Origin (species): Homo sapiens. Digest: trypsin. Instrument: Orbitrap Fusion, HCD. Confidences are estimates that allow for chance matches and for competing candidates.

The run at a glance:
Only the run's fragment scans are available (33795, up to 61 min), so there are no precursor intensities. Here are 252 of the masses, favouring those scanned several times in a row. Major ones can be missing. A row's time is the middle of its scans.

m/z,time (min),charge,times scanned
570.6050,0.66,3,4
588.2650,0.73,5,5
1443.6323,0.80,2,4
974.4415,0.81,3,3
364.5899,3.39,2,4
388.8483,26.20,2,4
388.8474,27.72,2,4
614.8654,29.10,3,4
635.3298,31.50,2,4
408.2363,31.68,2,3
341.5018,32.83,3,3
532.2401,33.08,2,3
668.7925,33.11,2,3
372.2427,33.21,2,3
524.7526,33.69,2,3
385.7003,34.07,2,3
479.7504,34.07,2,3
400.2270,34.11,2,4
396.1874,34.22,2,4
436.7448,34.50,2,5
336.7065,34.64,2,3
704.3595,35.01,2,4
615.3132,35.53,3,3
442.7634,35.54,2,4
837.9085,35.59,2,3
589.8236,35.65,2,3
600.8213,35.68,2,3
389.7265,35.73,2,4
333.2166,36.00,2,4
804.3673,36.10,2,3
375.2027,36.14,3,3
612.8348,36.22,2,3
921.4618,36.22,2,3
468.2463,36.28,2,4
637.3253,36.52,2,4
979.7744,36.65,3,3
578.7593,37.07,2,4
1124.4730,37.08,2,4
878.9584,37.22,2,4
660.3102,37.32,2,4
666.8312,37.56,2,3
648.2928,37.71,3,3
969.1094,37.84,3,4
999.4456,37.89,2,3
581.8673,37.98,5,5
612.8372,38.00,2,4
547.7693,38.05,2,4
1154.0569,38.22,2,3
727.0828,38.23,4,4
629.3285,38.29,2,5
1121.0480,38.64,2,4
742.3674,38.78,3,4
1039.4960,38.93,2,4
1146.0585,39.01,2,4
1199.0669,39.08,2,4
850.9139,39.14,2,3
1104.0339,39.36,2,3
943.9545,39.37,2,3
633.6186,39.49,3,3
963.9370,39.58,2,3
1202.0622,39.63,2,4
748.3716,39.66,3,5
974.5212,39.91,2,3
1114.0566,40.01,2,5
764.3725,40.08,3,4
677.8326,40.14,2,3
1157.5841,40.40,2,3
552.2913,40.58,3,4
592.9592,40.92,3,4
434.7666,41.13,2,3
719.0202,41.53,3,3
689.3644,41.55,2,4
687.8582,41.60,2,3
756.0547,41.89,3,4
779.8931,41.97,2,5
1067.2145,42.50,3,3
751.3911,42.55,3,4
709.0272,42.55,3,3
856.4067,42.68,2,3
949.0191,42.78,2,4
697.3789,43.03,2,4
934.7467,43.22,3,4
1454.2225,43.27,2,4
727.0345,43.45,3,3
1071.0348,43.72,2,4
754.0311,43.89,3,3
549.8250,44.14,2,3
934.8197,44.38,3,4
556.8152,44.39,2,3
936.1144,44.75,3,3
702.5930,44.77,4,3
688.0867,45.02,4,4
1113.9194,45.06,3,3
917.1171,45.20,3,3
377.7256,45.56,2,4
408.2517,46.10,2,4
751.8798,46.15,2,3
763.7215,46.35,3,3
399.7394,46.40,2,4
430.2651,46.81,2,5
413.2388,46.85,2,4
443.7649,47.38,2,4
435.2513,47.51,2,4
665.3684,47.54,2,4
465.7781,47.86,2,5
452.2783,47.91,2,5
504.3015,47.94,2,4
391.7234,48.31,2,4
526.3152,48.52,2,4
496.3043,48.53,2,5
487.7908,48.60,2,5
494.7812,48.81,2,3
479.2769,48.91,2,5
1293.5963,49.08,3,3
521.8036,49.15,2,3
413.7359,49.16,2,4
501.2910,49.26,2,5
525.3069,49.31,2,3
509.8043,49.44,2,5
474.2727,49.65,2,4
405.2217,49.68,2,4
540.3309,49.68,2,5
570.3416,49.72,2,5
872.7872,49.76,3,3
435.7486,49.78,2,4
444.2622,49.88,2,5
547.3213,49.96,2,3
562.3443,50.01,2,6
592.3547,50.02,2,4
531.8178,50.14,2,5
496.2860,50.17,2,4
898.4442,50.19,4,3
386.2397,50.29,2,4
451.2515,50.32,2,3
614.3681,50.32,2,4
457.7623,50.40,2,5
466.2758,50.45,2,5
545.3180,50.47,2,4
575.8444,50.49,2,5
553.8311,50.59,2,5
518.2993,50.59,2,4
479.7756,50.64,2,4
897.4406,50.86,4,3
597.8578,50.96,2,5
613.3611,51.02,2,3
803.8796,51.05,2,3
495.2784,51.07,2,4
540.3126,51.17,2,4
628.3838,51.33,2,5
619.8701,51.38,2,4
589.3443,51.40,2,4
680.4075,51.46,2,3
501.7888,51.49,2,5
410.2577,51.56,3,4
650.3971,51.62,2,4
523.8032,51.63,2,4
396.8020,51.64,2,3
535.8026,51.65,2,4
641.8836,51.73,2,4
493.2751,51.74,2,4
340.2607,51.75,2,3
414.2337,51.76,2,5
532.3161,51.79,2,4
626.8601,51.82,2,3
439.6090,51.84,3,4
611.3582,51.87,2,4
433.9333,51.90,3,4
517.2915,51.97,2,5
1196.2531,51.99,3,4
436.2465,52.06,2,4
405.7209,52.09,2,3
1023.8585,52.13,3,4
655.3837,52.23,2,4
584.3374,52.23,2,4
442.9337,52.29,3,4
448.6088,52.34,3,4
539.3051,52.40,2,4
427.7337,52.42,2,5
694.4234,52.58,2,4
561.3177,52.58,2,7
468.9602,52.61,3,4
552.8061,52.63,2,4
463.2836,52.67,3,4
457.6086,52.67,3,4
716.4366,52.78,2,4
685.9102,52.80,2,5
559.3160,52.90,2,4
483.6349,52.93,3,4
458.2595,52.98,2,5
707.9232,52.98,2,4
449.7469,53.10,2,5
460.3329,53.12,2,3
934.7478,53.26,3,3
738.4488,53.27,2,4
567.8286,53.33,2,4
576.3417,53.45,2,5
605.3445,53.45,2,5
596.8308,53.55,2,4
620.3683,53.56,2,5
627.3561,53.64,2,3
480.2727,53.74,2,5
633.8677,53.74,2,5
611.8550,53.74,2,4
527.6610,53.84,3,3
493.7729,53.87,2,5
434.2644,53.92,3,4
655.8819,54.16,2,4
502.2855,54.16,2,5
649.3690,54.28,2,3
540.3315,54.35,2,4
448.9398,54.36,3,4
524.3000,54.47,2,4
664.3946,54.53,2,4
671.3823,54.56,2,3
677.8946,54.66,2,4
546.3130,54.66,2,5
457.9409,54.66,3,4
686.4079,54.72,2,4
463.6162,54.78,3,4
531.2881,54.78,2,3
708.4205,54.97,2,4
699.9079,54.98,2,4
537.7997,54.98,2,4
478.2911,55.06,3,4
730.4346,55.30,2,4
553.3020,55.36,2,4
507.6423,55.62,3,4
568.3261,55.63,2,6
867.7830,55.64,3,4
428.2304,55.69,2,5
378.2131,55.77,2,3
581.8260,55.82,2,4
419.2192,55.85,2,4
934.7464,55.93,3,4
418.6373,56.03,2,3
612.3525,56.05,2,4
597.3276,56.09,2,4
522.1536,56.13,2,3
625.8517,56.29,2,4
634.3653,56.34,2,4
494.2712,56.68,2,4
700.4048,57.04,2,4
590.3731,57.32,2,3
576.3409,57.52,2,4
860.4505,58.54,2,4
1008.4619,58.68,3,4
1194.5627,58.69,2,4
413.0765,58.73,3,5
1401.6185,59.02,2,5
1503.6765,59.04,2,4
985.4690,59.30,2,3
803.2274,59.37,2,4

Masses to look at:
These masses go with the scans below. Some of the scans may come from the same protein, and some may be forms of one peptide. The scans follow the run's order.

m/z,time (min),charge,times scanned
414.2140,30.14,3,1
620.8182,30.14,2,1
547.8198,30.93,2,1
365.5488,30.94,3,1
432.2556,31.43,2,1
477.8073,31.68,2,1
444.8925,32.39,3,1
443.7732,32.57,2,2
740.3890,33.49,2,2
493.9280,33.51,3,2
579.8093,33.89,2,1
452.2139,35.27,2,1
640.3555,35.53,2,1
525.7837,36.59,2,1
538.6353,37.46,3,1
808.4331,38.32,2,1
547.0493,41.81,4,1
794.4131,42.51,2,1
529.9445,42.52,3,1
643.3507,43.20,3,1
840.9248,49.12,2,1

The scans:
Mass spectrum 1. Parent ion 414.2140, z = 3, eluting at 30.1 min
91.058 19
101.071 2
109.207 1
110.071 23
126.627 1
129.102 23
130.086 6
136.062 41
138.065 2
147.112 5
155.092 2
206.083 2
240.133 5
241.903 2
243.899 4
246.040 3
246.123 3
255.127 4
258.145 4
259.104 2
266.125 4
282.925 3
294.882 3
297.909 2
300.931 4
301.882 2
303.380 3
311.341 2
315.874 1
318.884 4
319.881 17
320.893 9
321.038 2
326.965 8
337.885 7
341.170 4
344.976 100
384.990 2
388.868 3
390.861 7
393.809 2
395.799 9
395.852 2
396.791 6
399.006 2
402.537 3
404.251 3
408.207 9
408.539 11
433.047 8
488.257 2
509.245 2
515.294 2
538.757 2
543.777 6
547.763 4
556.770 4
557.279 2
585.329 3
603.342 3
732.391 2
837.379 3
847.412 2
Candidate peptides:
#1 HQKDEAQKEK (prob. 0.99)
From: MAP7 domain-containing protein 3 (MAP7D3, Q8IWC1)
Peak identities:
101.071 → Imm-Q
110.071 → Imm-H
129.102 → y(1)-H2O
130.086 → y(1)-NH3
147.112 → y(1)
246.123 → b(4)-H2O 2+
255.127 → b(4) 2+
258.145 → y(2)-H2O
266.125 → b(2)
404.251 → y(3)
408.207 → precursor-H2O 3+
408.539 → precursor-NH3 3+
488.257 → y(8) 2+
509.245 → b(4)
538.757 → b(9)-H2O 2+
543.777 → y(9)-NH3 2+
547.763 → b(9) 2+
585.329 → y(5)-H2O
603.342 → y(5)
732.391 → y(6)
837.379 → b(7)
847.412 → y(7)

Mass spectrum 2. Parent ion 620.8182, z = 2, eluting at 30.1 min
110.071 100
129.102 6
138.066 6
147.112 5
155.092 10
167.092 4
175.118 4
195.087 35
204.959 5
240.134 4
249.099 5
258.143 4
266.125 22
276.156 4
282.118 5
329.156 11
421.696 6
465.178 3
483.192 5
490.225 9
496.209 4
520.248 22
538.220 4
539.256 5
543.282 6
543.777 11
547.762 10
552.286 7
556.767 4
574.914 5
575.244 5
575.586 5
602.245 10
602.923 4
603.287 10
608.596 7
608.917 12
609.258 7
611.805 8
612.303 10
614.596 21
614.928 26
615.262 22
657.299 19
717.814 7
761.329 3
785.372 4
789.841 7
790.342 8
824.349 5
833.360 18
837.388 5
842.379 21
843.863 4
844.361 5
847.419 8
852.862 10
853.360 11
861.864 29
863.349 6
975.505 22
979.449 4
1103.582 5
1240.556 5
Same neutral mass as scan 1, at another charge and at about the same time. Shared peaks include that scan's b(2), b(7), b(9) 2+, y(1) and y(7).
Candidate peptides:
#1 HQKDEAQKEK (prob. 0.99)
From: MAP7 domain-containing protein 3 (MAP7D3, Q8IWC1)
Peak identities:
110.071 → Imm-H
129.102 → y(1)-H2O
147.112 → y(1)
249.099 → b(2)-NH3
258.143 → y(2)-H2O
266.125 → b(2)
276.156 → y(2)
539.256 → b(9)-NH3 2+
543.282 → y(9)-H2O 2+
543.777 → y(9)-NH3 2+
547.762 → b(9) 2+
552.286 → y(9) 2+
611.805 → precursor-H2O 2+
612.303 → precursor-NH3 2+
837.388 → b(7)
847.419 → y(7)
975.505 → y(8)
1103.582 → y(9)

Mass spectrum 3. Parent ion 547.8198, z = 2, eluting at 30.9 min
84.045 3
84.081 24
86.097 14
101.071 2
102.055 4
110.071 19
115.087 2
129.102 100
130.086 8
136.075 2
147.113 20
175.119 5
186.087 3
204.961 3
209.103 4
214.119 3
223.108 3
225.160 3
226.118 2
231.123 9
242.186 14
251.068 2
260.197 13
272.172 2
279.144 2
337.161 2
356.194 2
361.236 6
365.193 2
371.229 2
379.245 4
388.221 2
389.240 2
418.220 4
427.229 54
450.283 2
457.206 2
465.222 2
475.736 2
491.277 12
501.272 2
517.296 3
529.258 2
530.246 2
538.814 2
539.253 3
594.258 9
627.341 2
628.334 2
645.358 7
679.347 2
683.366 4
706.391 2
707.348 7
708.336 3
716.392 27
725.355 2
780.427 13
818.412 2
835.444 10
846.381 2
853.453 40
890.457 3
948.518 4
Candidate peptides:
#1 LKHAQQELK (prob. 0.99)
From: Structural maintenance of chromosomes protein 2 (SMC2, O95347)
Peak identities:
84.045 → Imm-E-H2O
84.081 → Imm-K-NH3
86.097 → Imm-L/I
101.071 → Imm-Q
102.055 → Imm-E
110.071 → Imm-H
129.102 → y(1)-H2O
130.086 → y(1)-NH3
147.113 → y(1)
209.103 → int. HA
225.160 → b(2)-NH3
242.186 → b(2)
260.197 → y(2)
337.161 → int. HAQ
361.236 → b(3)-H2O
371.229 → y(3)-H2O
379.245 → b(3)
389.240 → y(3)
418.220 → b(7) 2+
427.229 → y(7) 2+
450.283 → b(4)
457.206 → int. AQQE
465.222 → int. HAQQ
491.277 → y(8) 2+
517.296 → y(4)
538.814 → precursor-H2O 2+
627.341 → y(5)-H2O
628.334 → y(5)-NH3
645.358 → y(5)
706.391 → b(6)
716.392 → y(6)
818.412 → b(7)-NH3
835.444 → b(7)
853.453 → y(7)
948.518 → b(8)

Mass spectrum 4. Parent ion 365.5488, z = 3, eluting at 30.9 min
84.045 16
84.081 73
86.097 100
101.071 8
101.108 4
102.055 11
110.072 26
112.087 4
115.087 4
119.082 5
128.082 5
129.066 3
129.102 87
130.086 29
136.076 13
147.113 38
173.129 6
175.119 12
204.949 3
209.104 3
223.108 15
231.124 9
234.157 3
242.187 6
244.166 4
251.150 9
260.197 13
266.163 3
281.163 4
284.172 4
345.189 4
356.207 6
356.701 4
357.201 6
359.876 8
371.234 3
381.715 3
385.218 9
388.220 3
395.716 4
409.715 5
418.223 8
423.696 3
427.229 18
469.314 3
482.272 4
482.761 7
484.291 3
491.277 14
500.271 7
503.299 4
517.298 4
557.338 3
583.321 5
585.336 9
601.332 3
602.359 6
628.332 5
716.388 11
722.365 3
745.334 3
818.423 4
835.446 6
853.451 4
The same neutral mass as scan 3, at another charge and at about the same time. The peaks in common include that scan's b(7) 2+, y(1), y(2), y(4), y(6), y(7), y(7) 2+ and y(8) 2+.
Candidate peptides:
#1 LKHAQQELK (prob. 0.99)
From: Structural maintenance of chromosomes protein 2 (SMC2, O95347)
Peak identities:
84.045 → Imm-E-H2O
84.081 → Imm-K-NH3
86.097 → Imm-L/I
101.071 → Imm-Q
101.108 → Imm-K
102.055 → Imm-E
110.072 → Imm-H
129.102 → y(1)-H2O
130.086 → y(1)-NH3
147.113 → y(1)
209.104 → int. HA
242.187 → b(2)
260.197 → y(2)
266.163 → int. KH
281.163 → b(5)-NH3 2+
345.189 → b(6)-NH3 2+
359.876 → precursor-NH3 3+
409.715 → b(7)-NH3 2+
418.223 → b(7) 2+
427.229 → y(7) 2+
482.272 → y(8)-H2O 2+
482.761 → y(8)-NH3 2+
491.277 → y(8) 2+
500.271 → y(4)-NH3
517.298 → y(4)
628.332 → y(5)-NH3
716.388 → y(6)
835.446 → b(7)
853.451 → y(7)

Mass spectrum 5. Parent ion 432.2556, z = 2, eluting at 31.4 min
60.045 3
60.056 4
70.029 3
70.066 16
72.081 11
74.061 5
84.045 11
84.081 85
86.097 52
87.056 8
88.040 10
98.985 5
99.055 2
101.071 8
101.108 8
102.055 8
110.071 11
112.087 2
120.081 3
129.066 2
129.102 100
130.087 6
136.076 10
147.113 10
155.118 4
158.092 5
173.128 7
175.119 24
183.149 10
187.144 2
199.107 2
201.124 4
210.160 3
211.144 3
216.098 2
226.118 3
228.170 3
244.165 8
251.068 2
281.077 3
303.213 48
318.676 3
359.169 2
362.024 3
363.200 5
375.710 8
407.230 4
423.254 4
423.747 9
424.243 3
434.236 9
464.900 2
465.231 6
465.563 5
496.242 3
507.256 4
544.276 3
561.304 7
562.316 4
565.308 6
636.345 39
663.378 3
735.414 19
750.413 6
Candidate peptides:
#1 KVAFDKR (prob. 0.99)
From: Structural maintenance of chromosomes protein 2 (SMC2, O95347)
Peak identities:
72.081 → Imm-V
84.081 → Imm-K-NH3
88.040 → Imm-D
101.108 → a(1)
112.087 → Imm-R-NH3
120.081 → Imm-F
158.092 → y(1)-NH3
175.119 → y(1)
210.160 → b(2)-H2O
211.144 → b(2)-NH3
228.170 → b(2)
303.213 → y(2)
318.676 → y(5) 2+
423.254 → precursor-H2O 2+
423.747 → precursor-NH3 2+
544.276 → b(5)-NH3
561.304 → b(5)
565.308 → y(4)
636.345 → y(5)
735.414 → y(6)

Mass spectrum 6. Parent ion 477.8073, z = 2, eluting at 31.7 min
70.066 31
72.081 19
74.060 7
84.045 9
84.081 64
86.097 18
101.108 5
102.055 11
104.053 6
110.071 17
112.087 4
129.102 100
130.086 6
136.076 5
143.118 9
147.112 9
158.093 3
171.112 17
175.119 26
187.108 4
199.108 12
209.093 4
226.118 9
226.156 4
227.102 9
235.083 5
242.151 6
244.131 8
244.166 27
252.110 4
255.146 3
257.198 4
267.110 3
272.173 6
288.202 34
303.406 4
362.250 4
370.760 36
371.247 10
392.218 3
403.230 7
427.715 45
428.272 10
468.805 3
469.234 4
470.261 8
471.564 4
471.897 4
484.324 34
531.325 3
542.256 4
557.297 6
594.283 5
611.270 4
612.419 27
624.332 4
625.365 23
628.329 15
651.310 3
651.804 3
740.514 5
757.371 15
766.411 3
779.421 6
Candidate peptides:
#1 VDKKIVPR (prob. 0.99)
Peak identities:
70.066 → Imm-P
72.081 → Imm-V
84.081 → Imm-K-NH3
86.097 → Imm-L/I
101.108 → Imm-K
112.087 → Imm-R-NH3
158.093 → y(1)-NH3
175.119 → y(1)
187.108 → a(2)
255.146 → y(2)-NH3
272.173 → y(2)
362.250 → y(6)-NH3 2+
370.760 → y(6) 2+
428.272 → y(7) 2+
468.805 → precursor-H2O 2+
484.324 → y(4)
612.419 → y(5)
740.514 → y(6)
Apparently also in the isolation window: TPEASPEPK (2+), giving y(1) 147.112, b(2) 199.108, y(2) 244.166, y(4) 470.261, y(5) 557.297, y(6) 628.329, y(7) 757.371

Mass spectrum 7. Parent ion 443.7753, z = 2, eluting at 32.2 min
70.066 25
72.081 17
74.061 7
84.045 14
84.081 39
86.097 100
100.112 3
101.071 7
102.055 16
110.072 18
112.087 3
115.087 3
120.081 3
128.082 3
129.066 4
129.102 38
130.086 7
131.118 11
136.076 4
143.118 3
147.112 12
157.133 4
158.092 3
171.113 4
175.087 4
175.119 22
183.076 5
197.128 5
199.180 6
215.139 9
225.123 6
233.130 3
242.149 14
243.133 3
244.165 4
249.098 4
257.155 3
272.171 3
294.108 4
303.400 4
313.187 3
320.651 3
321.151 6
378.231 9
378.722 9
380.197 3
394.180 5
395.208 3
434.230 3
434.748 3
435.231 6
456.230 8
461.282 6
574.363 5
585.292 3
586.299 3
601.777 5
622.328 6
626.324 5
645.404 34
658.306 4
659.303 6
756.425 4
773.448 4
Candidate peptides:
#1 IQAITGKR (prob. 0.98)
From: Bromodomain adjacent to zinc finger domain protein 2A (BAZ2A, Q9UIF9)
Peak identities:
74.061 → Imm-T
84.045 → Imm-Q-NH3
84.081 → Imm-K-NH3
86.097 → Imm-L/I
101.071 → Imm-Q
112.087 → Imm-R-NH3
158.092 → y(1)-NH3
175.119 → y(1)
225.123 → b(2)-NH3
242.149 → b(2)
313.187 → b(3)
378.231 → y(7)-H2O 2+
378.722 → y(7)-NH3 2+
461.282 → y(4)
574.363 → y(5)
645.404 → y(6)
756.425 → y(7)-NH3

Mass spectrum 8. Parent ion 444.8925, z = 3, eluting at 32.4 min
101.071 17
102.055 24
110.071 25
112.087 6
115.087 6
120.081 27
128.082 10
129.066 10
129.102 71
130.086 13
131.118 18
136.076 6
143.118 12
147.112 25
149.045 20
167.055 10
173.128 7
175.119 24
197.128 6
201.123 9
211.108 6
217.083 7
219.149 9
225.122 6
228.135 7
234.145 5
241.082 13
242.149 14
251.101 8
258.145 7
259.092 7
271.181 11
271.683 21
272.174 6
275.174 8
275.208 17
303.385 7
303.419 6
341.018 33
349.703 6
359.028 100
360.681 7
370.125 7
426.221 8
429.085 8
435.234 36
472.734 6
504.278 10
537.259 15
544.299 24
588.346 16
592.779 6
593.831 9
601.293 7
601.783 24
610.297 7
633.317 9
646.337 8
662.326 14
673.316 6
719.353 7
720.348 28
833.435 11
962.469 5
Candidate peptides:
#1 LQEELSENDKK (prob. 0.99)
From: Structural maintenance of chromosomes protein 2 (SMC2, O95347)
Peak identities:
101.071 → Imm-Q
102.055 → Imm-E
129.102 → y(1)-H2O
130.086 → y(1)-NH3
147.112 → y(1)
225.122 → b(2)-NH3
242.149 → b(2)
275.208 → y(2)
360.681 → y(6) 2+
472.734 → y(8)-H2O 2+
504.278 → y(4)
537.259 → y(9)-H2O 2+
601.293 → y(10)-H2O 2+
601.783 → y(10)-NH3 2+
610.297 → y(10) 2+
633.317 → y(5)
720.348 → y(6)
833.435 → y(7)
962.469 → y(8)

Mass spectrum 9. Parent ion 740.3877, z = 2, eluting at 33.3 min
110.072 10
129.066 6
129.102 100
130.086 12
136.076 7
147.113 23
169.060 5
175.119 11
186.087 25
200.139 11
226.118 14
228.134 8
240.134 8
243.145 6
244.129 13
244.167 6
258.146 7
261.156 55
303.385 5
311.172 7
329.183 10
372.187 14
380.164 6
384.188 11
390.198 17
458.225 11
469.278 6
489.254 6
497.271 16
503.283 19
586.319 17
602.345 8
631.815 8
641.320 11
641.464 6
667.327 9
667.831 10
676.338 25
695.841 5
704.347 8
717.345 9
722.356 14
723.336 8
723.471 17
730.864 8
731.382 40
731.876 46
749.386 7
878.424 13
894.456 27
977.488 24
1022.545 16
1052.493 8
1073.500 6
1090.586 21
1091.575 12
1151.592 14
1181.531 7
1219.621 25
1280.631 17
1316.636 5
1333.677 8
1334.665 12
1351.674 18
Candidate peptides:
#1 KAEEKYEVLENK (prob. 0.99)
From: Structural maintenance of chromosomes protein 2 (SMC2, O95347)
Peak identities:
129.102 → y(1)-H2O
130.086 → y(1)-NH3
136.076 → Imm-Y
147.113 → y(1)
200.139 → b(2)
240.134 → int. EK-H2O
243.145 → y(2)-H2O
244.129 → y(2)-NH3
258.146 → int. EK
261.156 → y(2)
311.172 → b(3)-H2O
329.183 → b(3)
372.187 → y(3)-H2O
390.198 → y(3)
458.225 → b(4)
489.254 → b(8) 2+
503.283 → y(4)
586.319 → b(5)
602.345 → y(5)
631.815 → y(10)-H2O 2+
667.327 → b(11) 2+
667.831 → y(11)-NH3 2+
676.338 → y(11) 2+
731.382 → y(6)
731.876 → precursor-NH3 2+
749.386 → b(6)
878.424 → b(7)
894.456 → y(7)
977.488 → b(8)
1022.545 → y(8)
1090.586 → b(9)
1151.592 → y(9)
1219.621 → b(10)
1280.631 → y(10)
1316.636 → b(11)-NH3
1333.677 → b(11)
1334.665 → y(11)-NH3
1351.674 → y(11)

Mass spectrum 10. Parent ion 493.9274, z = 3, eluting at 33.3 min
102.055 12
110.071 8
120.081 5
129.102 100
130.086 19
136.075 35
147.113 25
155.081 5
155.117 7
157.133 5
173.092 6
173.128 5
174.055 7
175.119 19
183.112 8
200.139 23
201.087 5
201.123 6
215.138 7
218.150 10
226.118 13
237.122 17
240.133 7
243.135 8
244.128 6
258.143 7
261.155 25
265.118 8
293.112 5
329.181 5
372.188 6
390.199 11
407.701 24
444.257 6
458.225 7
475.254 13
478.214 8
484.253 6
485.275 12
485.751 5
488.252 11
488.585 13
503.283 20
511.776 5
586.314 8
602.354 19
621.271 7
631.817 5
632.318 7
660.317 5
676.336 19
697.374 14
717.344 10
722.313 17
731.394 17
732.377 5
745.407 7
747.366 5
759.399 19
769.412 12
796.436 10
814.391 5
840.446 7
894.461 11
Same neutral mass as scan 9, in a different charge state and at about the same time. Recurring here: that scan's y(1), y(2), y(3), y(4), y(5), y(6), y(7) and y(11) 2+.
Candidate peptides:
#1 KAEEKYEVLENK (prob. 0.99)
From: Structural maintenance of chromosomes protein 2 (SMC2, O95347)
Peak identities:
102.055 → Imm-E
129.102 → y(1)-H2O
130.086 → y(1)-NH3
136.075 → Imm-Y
147.113 → y(1)
173.092 → int. AE-CO
183.112 → b(2)-NH3
200.139 → b(2)
201.087 → int. AE
240.133 → int. EK-H2O
243.135 → y(4)-H2O 2+
244.128 → y(2)-NH3
258.143 → int. EK
261.155 → y(2)
265.118 → int. YE-CO
293.112 → int. YE
329.181 → b(3)
372.188 → y(3)-H2O
390.199 → y(3)
458.225 → b(4)
485.275 → y(4)-H2O
488.252 → precursor-NH3 3+
488.585 → precursor-NH3 3+ iso1
503.283 → y(4)
511.776 → y(8) 2+
586.314 → b(5)
602.354 → y(5)
631.817 → y(10)-H2O 2+
632.318 → y(10)-NH3 2+
676.336 → y(11) 2+
731.394 → y(6)
894.461 → y(7)

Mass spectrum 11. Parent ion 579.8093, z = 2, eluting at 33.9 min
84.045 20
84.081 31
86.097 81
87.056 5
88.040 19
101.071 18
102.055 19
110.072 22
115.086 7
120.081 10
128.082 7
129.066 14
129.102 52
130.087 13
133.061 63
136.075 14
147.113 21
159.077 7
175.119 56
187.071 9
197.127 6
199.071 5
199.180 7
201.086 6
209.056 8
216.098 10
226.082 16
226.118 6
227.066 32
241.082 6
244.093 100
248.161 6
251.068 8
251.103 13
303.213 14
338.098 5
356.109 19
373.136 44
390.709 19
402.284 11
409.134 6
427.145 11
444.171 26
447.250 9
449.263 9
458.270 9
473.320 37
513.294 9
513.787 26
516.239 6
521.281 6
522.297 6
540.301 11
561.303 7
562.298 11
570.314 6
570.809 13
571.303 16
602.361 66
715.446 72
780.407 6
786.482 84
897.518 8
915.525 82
Candidate peptides:
#1 DQEALEAVKR (prob. 0.99)
From: Structural maintenance of chromosomes protein 2 (SMC2, O95347)
Peak identities:
84.045 → Imm-E-H2O
84.081 → Imm-K-NH3
86.097 → Imm-L/I
88.040 → a(1)
101.071 → Imm-Q
102.055 → Imm-E
175.119 → y(1)
201.086 → int. EA
216.098 → a(2)
226.082 → b(2)-H2O
227.066 → b(2)-NH3
244.093 → b(2)
303.213 → y(2)
356.109 → b(3)-NH3
373.136 → b(3)
402.284 → y(3)
427.145 → b(4)-NH3
444.171 → b(4)
449.263 → y(8)-H2O 2+
458.270 → y(8) 2+
473.320 → y(4)
513.294 → y(9)-H2O 2+
513.787 → y(9)-NH3 2+
522.297 → y(9) 2+
570.809 → precursor-H2O 2+
602.361 → y(5)
715.446 → y(6)
786.482 → y(7)
897.518 → y(8)-H2O
915.525 → y(8)

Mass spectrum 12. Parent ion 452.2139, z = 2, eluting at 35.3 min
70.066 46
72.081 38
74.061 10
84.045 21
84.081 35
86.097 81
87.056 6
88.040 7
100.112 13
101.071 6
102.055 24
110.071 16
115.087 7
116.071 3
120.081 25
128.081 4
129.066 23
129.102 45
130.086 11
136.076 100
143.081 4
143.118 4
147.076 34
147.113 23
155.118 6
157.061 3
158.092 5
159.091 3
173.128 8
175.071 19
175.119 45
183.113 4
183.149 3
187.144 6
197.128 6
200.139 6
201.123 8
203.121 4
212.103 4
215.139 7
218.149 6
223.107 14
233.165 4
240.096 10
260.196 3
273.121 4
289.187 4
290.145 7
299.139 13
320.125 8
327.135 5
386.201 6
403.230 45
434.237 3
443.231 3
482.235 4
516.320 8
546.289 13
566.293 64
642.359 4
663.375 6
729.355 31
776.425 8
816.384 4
Candidate peptides:
#1 SSGDGPDLR (prob. 0.55)
From: Nitric oxide synthase 1 (NOS1, P29475), if the peptide is right
Peak identities:
70.066 → Imm-P
86.097 → Imm-L/I
88.040 → Imm-D
147.076 → a(2)
157.061 → b(2)-H2O
158.092 → y(1)-NH3
175.071 → b(2)
175.119 → y(1)
386.201 → y(3)-NH3
403.230 → y(3)
729.355 → y(7)
816.384 → y(8)

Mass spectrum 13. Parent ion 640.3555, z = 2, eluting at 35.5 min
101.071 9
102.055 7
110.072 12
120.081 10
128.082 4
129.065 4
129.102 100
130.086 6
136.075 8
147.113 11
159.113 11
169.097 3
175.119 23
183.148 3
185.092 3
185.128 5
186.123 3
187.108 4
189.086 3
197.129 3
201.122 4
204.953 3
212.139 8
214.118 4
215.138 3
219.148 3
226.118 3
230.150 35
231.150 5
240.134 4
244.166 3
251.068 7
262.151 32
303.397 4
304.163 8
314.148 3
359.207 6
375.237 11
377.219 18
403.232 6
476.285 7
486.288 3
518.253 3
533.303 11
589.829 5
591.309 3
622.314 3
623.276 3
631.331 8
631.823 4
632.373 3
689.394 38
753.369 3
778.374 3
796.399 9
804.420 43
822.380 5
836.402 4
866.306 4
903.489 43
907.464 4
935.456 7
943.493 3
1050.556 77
Candidate peptides:
#1 TKFVDGVSTVAR (prob. 0.99)
From: Structural maintenance of chromosomes protein 2 (SMC2, O95347)
Peak identities:
120.081 → Imm-F
159.113 → int. VS-CO
169.097 → int. VS-H2O
175.119 → y(1)
187.108 → int. VS
189.086 → int. ST
201.122 → int. TV
212.139 → b(2)-H2O
230.150 → b(2)
359.207 → b(3)-H2O
375.237 → int. KFV
377.219 → b(3)
476.285 → b(4)
533.303 → y(5)
589.829 → y(11) 2+
591.309 → b(5)
632.373 → y(6)
689.394 → y(7)
804.420 → y(8)
903.489 → y(9)
1050.556 → y(10)

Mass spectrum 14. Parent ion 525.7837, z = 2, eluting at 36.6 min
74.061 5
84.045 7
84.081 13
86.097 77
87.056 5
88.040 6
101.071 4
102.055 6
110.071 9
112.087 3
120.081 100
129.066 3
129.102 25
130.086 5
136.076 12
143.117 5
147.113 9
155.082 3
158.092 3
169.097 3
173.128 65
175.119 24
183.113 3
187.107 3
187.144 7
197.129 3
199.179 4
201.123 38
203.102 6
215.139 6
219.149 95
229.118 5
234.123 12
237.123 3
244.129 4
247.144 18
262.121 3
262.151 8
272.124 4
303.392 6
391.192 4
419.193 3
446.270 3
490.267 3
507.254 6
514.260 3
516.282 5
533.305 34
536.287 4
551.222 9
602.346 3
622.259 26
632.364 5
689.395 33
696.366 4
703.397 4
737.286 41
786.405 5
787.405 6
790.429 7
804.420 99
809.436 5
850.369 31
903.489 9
Relative to scan 13, this peptide measures about 229.14 Da lighter. Recurring here: that scan's y(1), y(5), y(7), y(8) and y(9). Moved by the same mass: that scan's b(4) to 247.144 (b(2) here).
Candidate peptides:
#1 FVDGVSTVAR (prob. 0.99)
From: Structural maintenance of chromosomes protein 2 (SMC2, O95347)
Peak identities:
74.061 → Imm-T
88.040 → Imm-D
112.087 → Imm-R-NH3
120.081 → Imm-F
158.092 → y(1)-NH3
169.097 → int. VS-H2O
173.128 → int. TV-CO
175.119 → y(1)
183.113 → int. TV-H2O
187.107 → int. VS
201.123 → int. TV
219.149 → a(2)
244.129 → int. GVS
247.144 → b(2)
272.124 → int. VDG
419.193 → b(4)
446.270 → y(4)
516.282 → y(5)-NH3
533.305 → y(5)
689.395 → y(7)
786.405 → y(8)-H2O
787.405 → b(8)-H2O
804.420 → y(8)
903.489 → y(9)

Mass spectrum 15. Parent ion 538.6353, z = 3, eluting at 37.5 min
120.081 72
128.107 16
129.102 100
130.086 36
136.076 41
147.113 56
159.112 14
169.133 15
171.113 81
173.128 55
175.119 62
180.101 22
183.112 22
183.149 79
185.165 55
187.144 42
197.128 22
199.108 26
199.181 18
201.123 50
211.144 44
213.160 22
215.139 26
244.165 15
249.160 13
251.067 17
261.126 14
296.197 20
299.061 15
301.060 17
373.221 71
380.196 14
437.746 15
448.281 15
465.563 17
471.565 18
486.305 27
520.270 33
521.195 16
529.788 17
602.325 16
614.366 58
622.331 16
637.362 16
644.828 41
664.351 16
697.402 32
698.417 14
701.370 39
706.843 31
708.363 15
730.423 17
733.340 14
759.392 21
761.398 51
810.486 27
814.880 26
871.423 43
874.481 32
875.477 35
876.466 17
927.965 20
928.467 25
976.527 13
Candidate peptides:
#1 VLITENDVKEGLQR (prob. 0.90)
From: ATPase WRNIP1 (WRNIP1, Q96S55)
Peak identities:
175.119 → y(1)
185.165 → a(2)
213.160 → b(2)
529.788 → y(9) 2+
602.325 → y(5)
644.828 → y(11) 2+
701.370 → y(12) 2+
730.423 → y(6)

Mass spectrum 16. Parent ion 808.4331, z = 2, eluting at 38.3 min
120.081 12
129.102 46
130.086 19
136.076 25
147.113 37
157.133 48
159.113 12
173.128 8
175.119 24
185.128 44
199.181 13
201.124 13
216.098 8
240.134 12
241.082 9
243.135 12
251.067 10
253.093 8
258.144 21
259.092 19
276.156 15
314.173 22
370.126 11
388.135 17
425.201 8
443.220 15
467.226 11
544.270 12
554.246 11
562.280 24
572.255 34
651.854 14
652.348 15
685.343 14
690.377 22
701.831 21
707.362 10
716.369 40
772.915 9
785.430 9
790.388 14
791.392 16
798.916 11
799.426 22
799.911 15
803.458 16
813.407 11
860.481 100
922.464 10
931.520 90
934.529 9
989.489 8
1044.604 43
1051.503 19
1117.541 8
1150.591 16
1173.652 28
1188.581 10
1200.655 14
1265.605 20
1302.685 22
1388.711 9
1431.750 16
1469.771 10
Candidate peptides:
#1 ALEEELAGLKNTAEK (prob. 0.99)
From: Structural maintenance of chromosomes protein 2 (SMC2, O95347)
Peak identities:
129.102 → y(1)-H2O
130.086 → y(1)-NH3
147.113 → y(1)
157.133 → a(2)
185.128 → b(2)
216.098 → int. NT
241.082 → int. EE-H2O
243.135 → int. LE
258.144 → y(2)-H2O
259.092 → int. EE
276.156 → y(2)
314.173 → b(3)
370.126 → int. EEE-H2O
388.135 → int. EEE
425.201 → b(4)-H2O
443.220 → b(4)
544.270 → y(5)-H2O
554.246 → b(5)-H2O
562.280 → y(5)
572.255 → b(5)
651.854 → y(12) 2+
685.343 → b(6)
690.377 → y(6)
707.362 → y(13)-H2O 2+
716.369 → y(13) 2+
772.915 → y(14) 2+
799.426 → precursor-H2O 2+
799.911 → precursor-NH3 2+
803.458 → y(7)
813.407 → b(8)
860.481 → y(8)
931.520 → y(9)
1044.604 → y(10)
1150.591 → b(11)-H2O
1173.652 → y(11)
1302.685 → y(12)
1431.750 → y(13)
1469.771 → b(14)

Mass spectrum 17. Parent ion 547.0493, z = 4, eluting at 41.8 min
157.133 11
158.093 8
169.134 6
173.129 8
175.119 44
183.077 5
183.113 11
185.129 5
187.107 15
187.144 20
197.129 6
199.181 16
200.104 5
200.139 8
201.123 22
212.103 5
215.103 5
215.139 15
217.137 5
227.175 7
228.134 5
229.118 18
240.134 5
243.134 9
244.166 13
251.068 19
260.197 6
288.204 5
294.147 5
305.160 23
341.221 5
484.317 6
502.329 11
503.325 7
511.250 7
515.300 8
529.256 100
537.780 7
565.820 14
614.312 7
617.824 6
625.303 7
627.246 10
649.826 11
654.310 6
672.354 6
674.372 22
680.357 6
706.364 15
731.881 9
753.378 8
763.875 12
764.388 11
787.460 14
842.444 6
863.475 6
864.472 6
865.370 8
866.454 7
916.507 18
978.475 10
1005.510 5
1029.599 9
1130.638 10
Candidate peptides:
#1 EKQQEVEAITLELEELKR (prob. 0.90)
From: Structural maintenance of chromosomes protein 2 (SMC2, O95347)
Peak identities:
158.093 → y(1)-NH3
175.119 → y(1)
200.139 → y(3)-NH3 2+
240.134 → b(2)-H2O
515.300 → y(8) 2+
565.820 → y(9) 2+
625.303 → b(5)-H2O
674.372 → y(5)
787.460 → y(6)
916.507 → y(7)
1029.599 → y(8)
1130.638 → y(9)

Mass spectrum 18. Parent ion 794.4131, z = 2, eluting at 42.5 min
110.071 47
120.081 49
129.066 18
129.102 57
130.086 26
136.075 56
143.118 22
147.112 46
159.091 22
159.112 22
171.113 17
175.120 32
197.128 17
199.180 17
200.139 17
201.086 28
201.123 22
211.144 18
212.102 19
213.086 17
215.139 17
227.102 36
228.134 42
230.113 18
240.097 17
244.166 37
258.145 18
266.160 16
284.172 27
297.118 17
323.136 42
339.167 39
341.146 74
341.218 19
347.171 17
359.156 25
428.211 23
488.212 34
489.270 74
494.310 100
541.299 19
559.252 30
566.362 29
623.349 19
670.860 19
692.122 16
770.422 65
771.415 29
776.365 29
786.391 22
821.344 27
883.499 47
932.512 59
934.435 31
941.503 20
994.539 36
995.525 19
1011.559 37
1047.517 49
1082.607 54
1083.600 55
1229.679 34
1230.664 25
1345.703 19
Candidate peptides:
#1 ETQFAQIFEPLHK (prob. 0.99)
From: Sister chromatid cohesion protein PDS5 homolog B (PDS5B, Q9NTI5)
Peak identities:
110.071 → Imm-H
120.081 → Imm-F
129.102 → y(1)-H2O
130.086 → y(1)-NH3
147.112 → y(1)
213.086 → b(2)-H2O
266.160 → y(2)-H2O
284.172 → y(2)
341.146 → b(3)-H2O
347.171 → int. QFA
359.156 → b(3)
488.212 → b(4)-H2O
494.310 → y(4)
559.252 → b(5)-H2O
623.349 → y(5)
670.860 → y(11)-NH3 2+
770.422 → y(6)
883.499 → y(7)
994.539 → y(8)-NH3
1011.559 → y(8)
1082.607 → y(9)
1229.679 → y(10)

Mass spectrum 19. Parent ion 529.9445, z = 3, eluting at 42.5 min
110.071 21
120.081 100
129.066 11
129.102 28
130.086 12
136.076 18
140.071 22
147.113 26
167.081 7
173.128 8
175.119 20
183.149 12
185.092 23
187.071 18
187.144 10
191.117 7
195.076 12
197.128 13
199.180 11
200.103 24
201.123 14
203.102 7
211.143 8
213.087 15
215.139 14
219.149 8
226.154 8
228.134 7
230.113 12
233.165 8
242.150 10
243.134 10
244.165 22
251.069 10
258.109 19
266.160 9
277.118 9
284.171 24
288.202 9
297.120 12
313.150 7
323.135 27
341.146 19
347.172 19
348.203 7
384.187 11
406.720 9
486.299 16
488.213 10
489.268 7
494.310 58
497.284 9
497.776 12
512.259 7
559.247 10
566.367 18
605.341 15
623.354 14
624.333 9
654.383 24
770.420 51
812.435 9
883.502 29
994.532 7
Same neutral mass as scan 18, at another charge and at about the same time. Recurring here: scan 18's y(1), y(2), y(4), y(5), y(6) and y(7).
Candidate peptides:
#1 ETQFAQIFEPLHK (prob. 0.99)
From: Sister chromatid cohesion protein PDS5 homolog B (PDS5B, Q9NTI5)
Peak identities:
110.071 → Imm-H
120.081 → Imm-F
129.102 → y(1)-H2O
130.086 → y(1)-NH3
147.113 → y(1)
183.149 → int. PL-CO
200.103 → int. AQ
203.102 → a(2)
211.143 → int. PL
213.087 → b(2)-H2O
230.113 → int. TQ
242.150 → int. QI
266.160 → y(2)-H2O
277.118 → int. FE
284.171 → y(2)
341.146 → b(3)-H2O
347.172 → int. QFA
348.203 → int. PLH
488.213 → b(4)-H2O
494.310 → y(4)
497.284 → y(8)-H2O 2+
497.776 → y(8)-NH3 2+
559.247 → b(5)-H2O
605.341 → y(5)-H2O
623.354 → y(5)
770.420 → y(6)
883.502 → y(7)
994.532 → y(8)-NH3

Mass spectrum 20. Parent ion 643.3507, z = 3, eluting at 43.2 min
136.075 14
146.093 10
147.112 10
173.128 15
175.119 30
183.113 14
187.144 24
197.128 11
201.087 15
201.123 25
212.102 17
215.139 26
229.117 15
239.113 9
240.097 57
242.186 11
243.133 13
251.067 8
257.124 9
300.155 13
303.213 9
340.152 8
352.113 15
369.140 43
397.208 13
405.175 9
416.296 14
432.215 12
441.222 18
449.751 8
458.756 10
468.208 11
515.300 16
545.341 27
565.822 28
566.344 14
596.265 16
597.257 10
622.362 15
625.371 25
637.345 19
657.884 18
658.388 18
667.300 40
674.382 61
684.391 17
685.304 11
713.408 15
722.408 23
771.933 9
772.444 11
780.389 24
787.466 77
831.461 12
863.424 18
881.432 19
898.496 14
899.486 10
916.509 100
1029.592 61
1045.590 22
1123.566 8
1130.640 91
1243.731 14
Against scan 17, the neutral mass is about 257.14 Da lighter. Recurring here: that scan's y(1), y(5), y(6), y(7), y(8), y(8) 2+, y(9) and y(9) 2+.
Candidate peptides:
#1 QQEVEAITLELEELKR (prob. 0.99)
From: Structural maintenance of chromosomes protein 2 (SMC2, O95347)
Peak identities:
175.119 → y(1)
187.144 → int. IT-CO
197.128 → int. IT-H2O
201.087 → int. EA
201.123 → int. EV-CO
215.139 → int. IT
229.117 → int. EV
239.113 → b(2)-H2O
240.097 → b(2)-NH3
242.186 → int. LK
243.133 → int. LE
257.124 → b(2)
300.155 → int. VEA
303.213 → y(2)
369.140 → b(3)-NH3
416.296 → y(3)
449.751 → y(7)-H2O 2+
458.756 → y(7) 2+
468.208 → b(4)-NH3
515.300 → y(8) 2+
545.341 → y(4)
565.822 → y(9) 2+
596.265 → b(5)-H2O
622.362 → y(10) 2+
637.345 → precursor-H2O 3+
657.884 → y(11) 2+
658.388 → y(11) 2+ iso1
667.300 → b(6)-H2O
674.382 → y(5)
722.408 → y(12) 2+
771.933 → y(13) 2+
780.389 → b(7)-H2O
787.466 → y(6)
881.432 → b(8)-H2O
898.496 → y(7)-H2O
899.486 → y(7)-NH3
916.509 → y(7)
1029.592 → y(8)
1123.566 → b(10)-H2O
1130.640 → y(9)
1243.731 → y(10)

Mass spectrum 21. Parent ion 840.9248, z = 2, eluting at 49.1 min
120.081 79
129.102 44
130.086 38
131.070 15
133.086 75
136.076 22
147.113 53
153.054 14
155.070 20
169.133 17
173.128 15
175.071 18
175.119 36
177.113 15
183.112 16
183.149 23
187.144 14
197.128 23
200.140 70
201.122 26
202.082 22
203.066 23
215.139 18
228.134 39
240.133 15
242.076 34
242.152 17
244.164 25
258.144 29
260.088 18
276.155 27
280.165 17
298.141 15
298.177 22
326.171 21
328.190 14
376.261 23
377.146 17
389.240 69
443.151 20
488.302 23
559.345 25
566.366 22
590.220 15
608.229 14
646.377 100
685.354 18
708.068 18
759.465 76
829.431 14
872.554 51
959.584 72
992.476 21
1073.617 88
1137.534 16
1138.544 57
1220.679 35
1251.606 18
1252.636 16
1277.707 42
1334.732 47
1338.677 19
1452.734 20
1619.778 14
Candidate peptides:
#1 DSGSGGFNSLISAVLEK (prob. 0.99)
From: Zinc finger and BTB domain-containing protein 40 (ZBTB40, Q9NUA8)
Peak identities:
120.081 → Imm-F
129.102 → y(1)-H2O
130.086 → y(1)-NH3
147.113 → y(1)
173.128 → int. SL-CO
175.071 → a(2)
183.112 → int. SL-H2O
201.122 → int. SL
202.082 → int. NS
203.066 → b(2)
242.076 → b(3)-H2O
258.144 → y(2)-H2O
260.088 → b(3)
276.155 → y(2)
389.240 → y(3)
443.151 → b(6)-H2O
488.302 → y(4)
559.345 → y(5)
590.220 → b(7)-H2O
608.229 → b(7)
646.377 → y(6)
759.465 → y(7)
872.554 → y(8)
959.584 → y(9)
1073.617 → y(10)
1220.679 → y(11)
1277.707 → y(12)
1334.732 → y(13)

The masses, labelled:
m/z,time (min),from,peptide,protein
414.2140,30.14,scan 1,HQKDEAQKEK,MAP7D3
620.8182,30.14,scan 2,HQKDEAQKEK,MAP7D3
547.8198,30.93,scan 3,LKHAQQELK,SMC2
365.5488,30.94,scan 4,LKHAQQELK,SMC2
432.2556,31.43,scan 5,KVAFDKR,SMC2
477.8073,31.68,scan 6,VDKKIVPR,-
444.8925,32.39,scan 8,LQEELSENDKK,SMC2
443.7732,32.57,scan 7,IQAITGKR,BAZ2A
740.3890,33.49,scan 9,KAEEKYEVLENK,SMC2
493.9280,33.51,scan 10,KAEEKYEVLENK,SMC2
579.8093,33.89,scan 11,DQEALEAVKR,SMC2
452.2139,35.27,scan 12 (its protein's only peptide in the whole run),SSGDGPDLR (uncertain),"NOS1, if the peptide is right (rests on one peptide)"
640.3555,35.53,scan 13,TKFVDGVSTVAR,SMC2
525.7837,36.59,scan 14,FVDGVSTVAR,SMC2
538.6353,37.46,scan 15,VLITENDVKEGLQR,WRNIP1
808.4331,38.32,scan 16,ALEEELAGLKNTAEK,SMC2
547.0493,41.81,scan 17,EKQQEVEAITLELEELKR,SMC2
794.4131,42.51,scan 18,ETQFAQIFEPLHK,PDS5B
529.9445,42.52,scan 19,ETQFAQIFEPLHK,PDS5B
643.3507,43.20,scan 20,QQEVEAITLELEELKR,SMC2
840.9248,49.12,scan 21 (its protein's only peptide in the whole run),DSGSGGFNSLISAVLEK,ZBTB40 (rests on one peptide)

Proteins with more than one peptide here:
- Scans 3, 4, 5, 8, 9, 10, 11, 13, 14, 16, 17 and 20: 10 peptides of Structural maintenance of chromosomes protein 2 (SMC2, O95347). These scans cover residues 263-273, 423-431, 447-456, 638-644, 697-711, 768-779, 814-831 and 1159-1170 of its 1197 residues.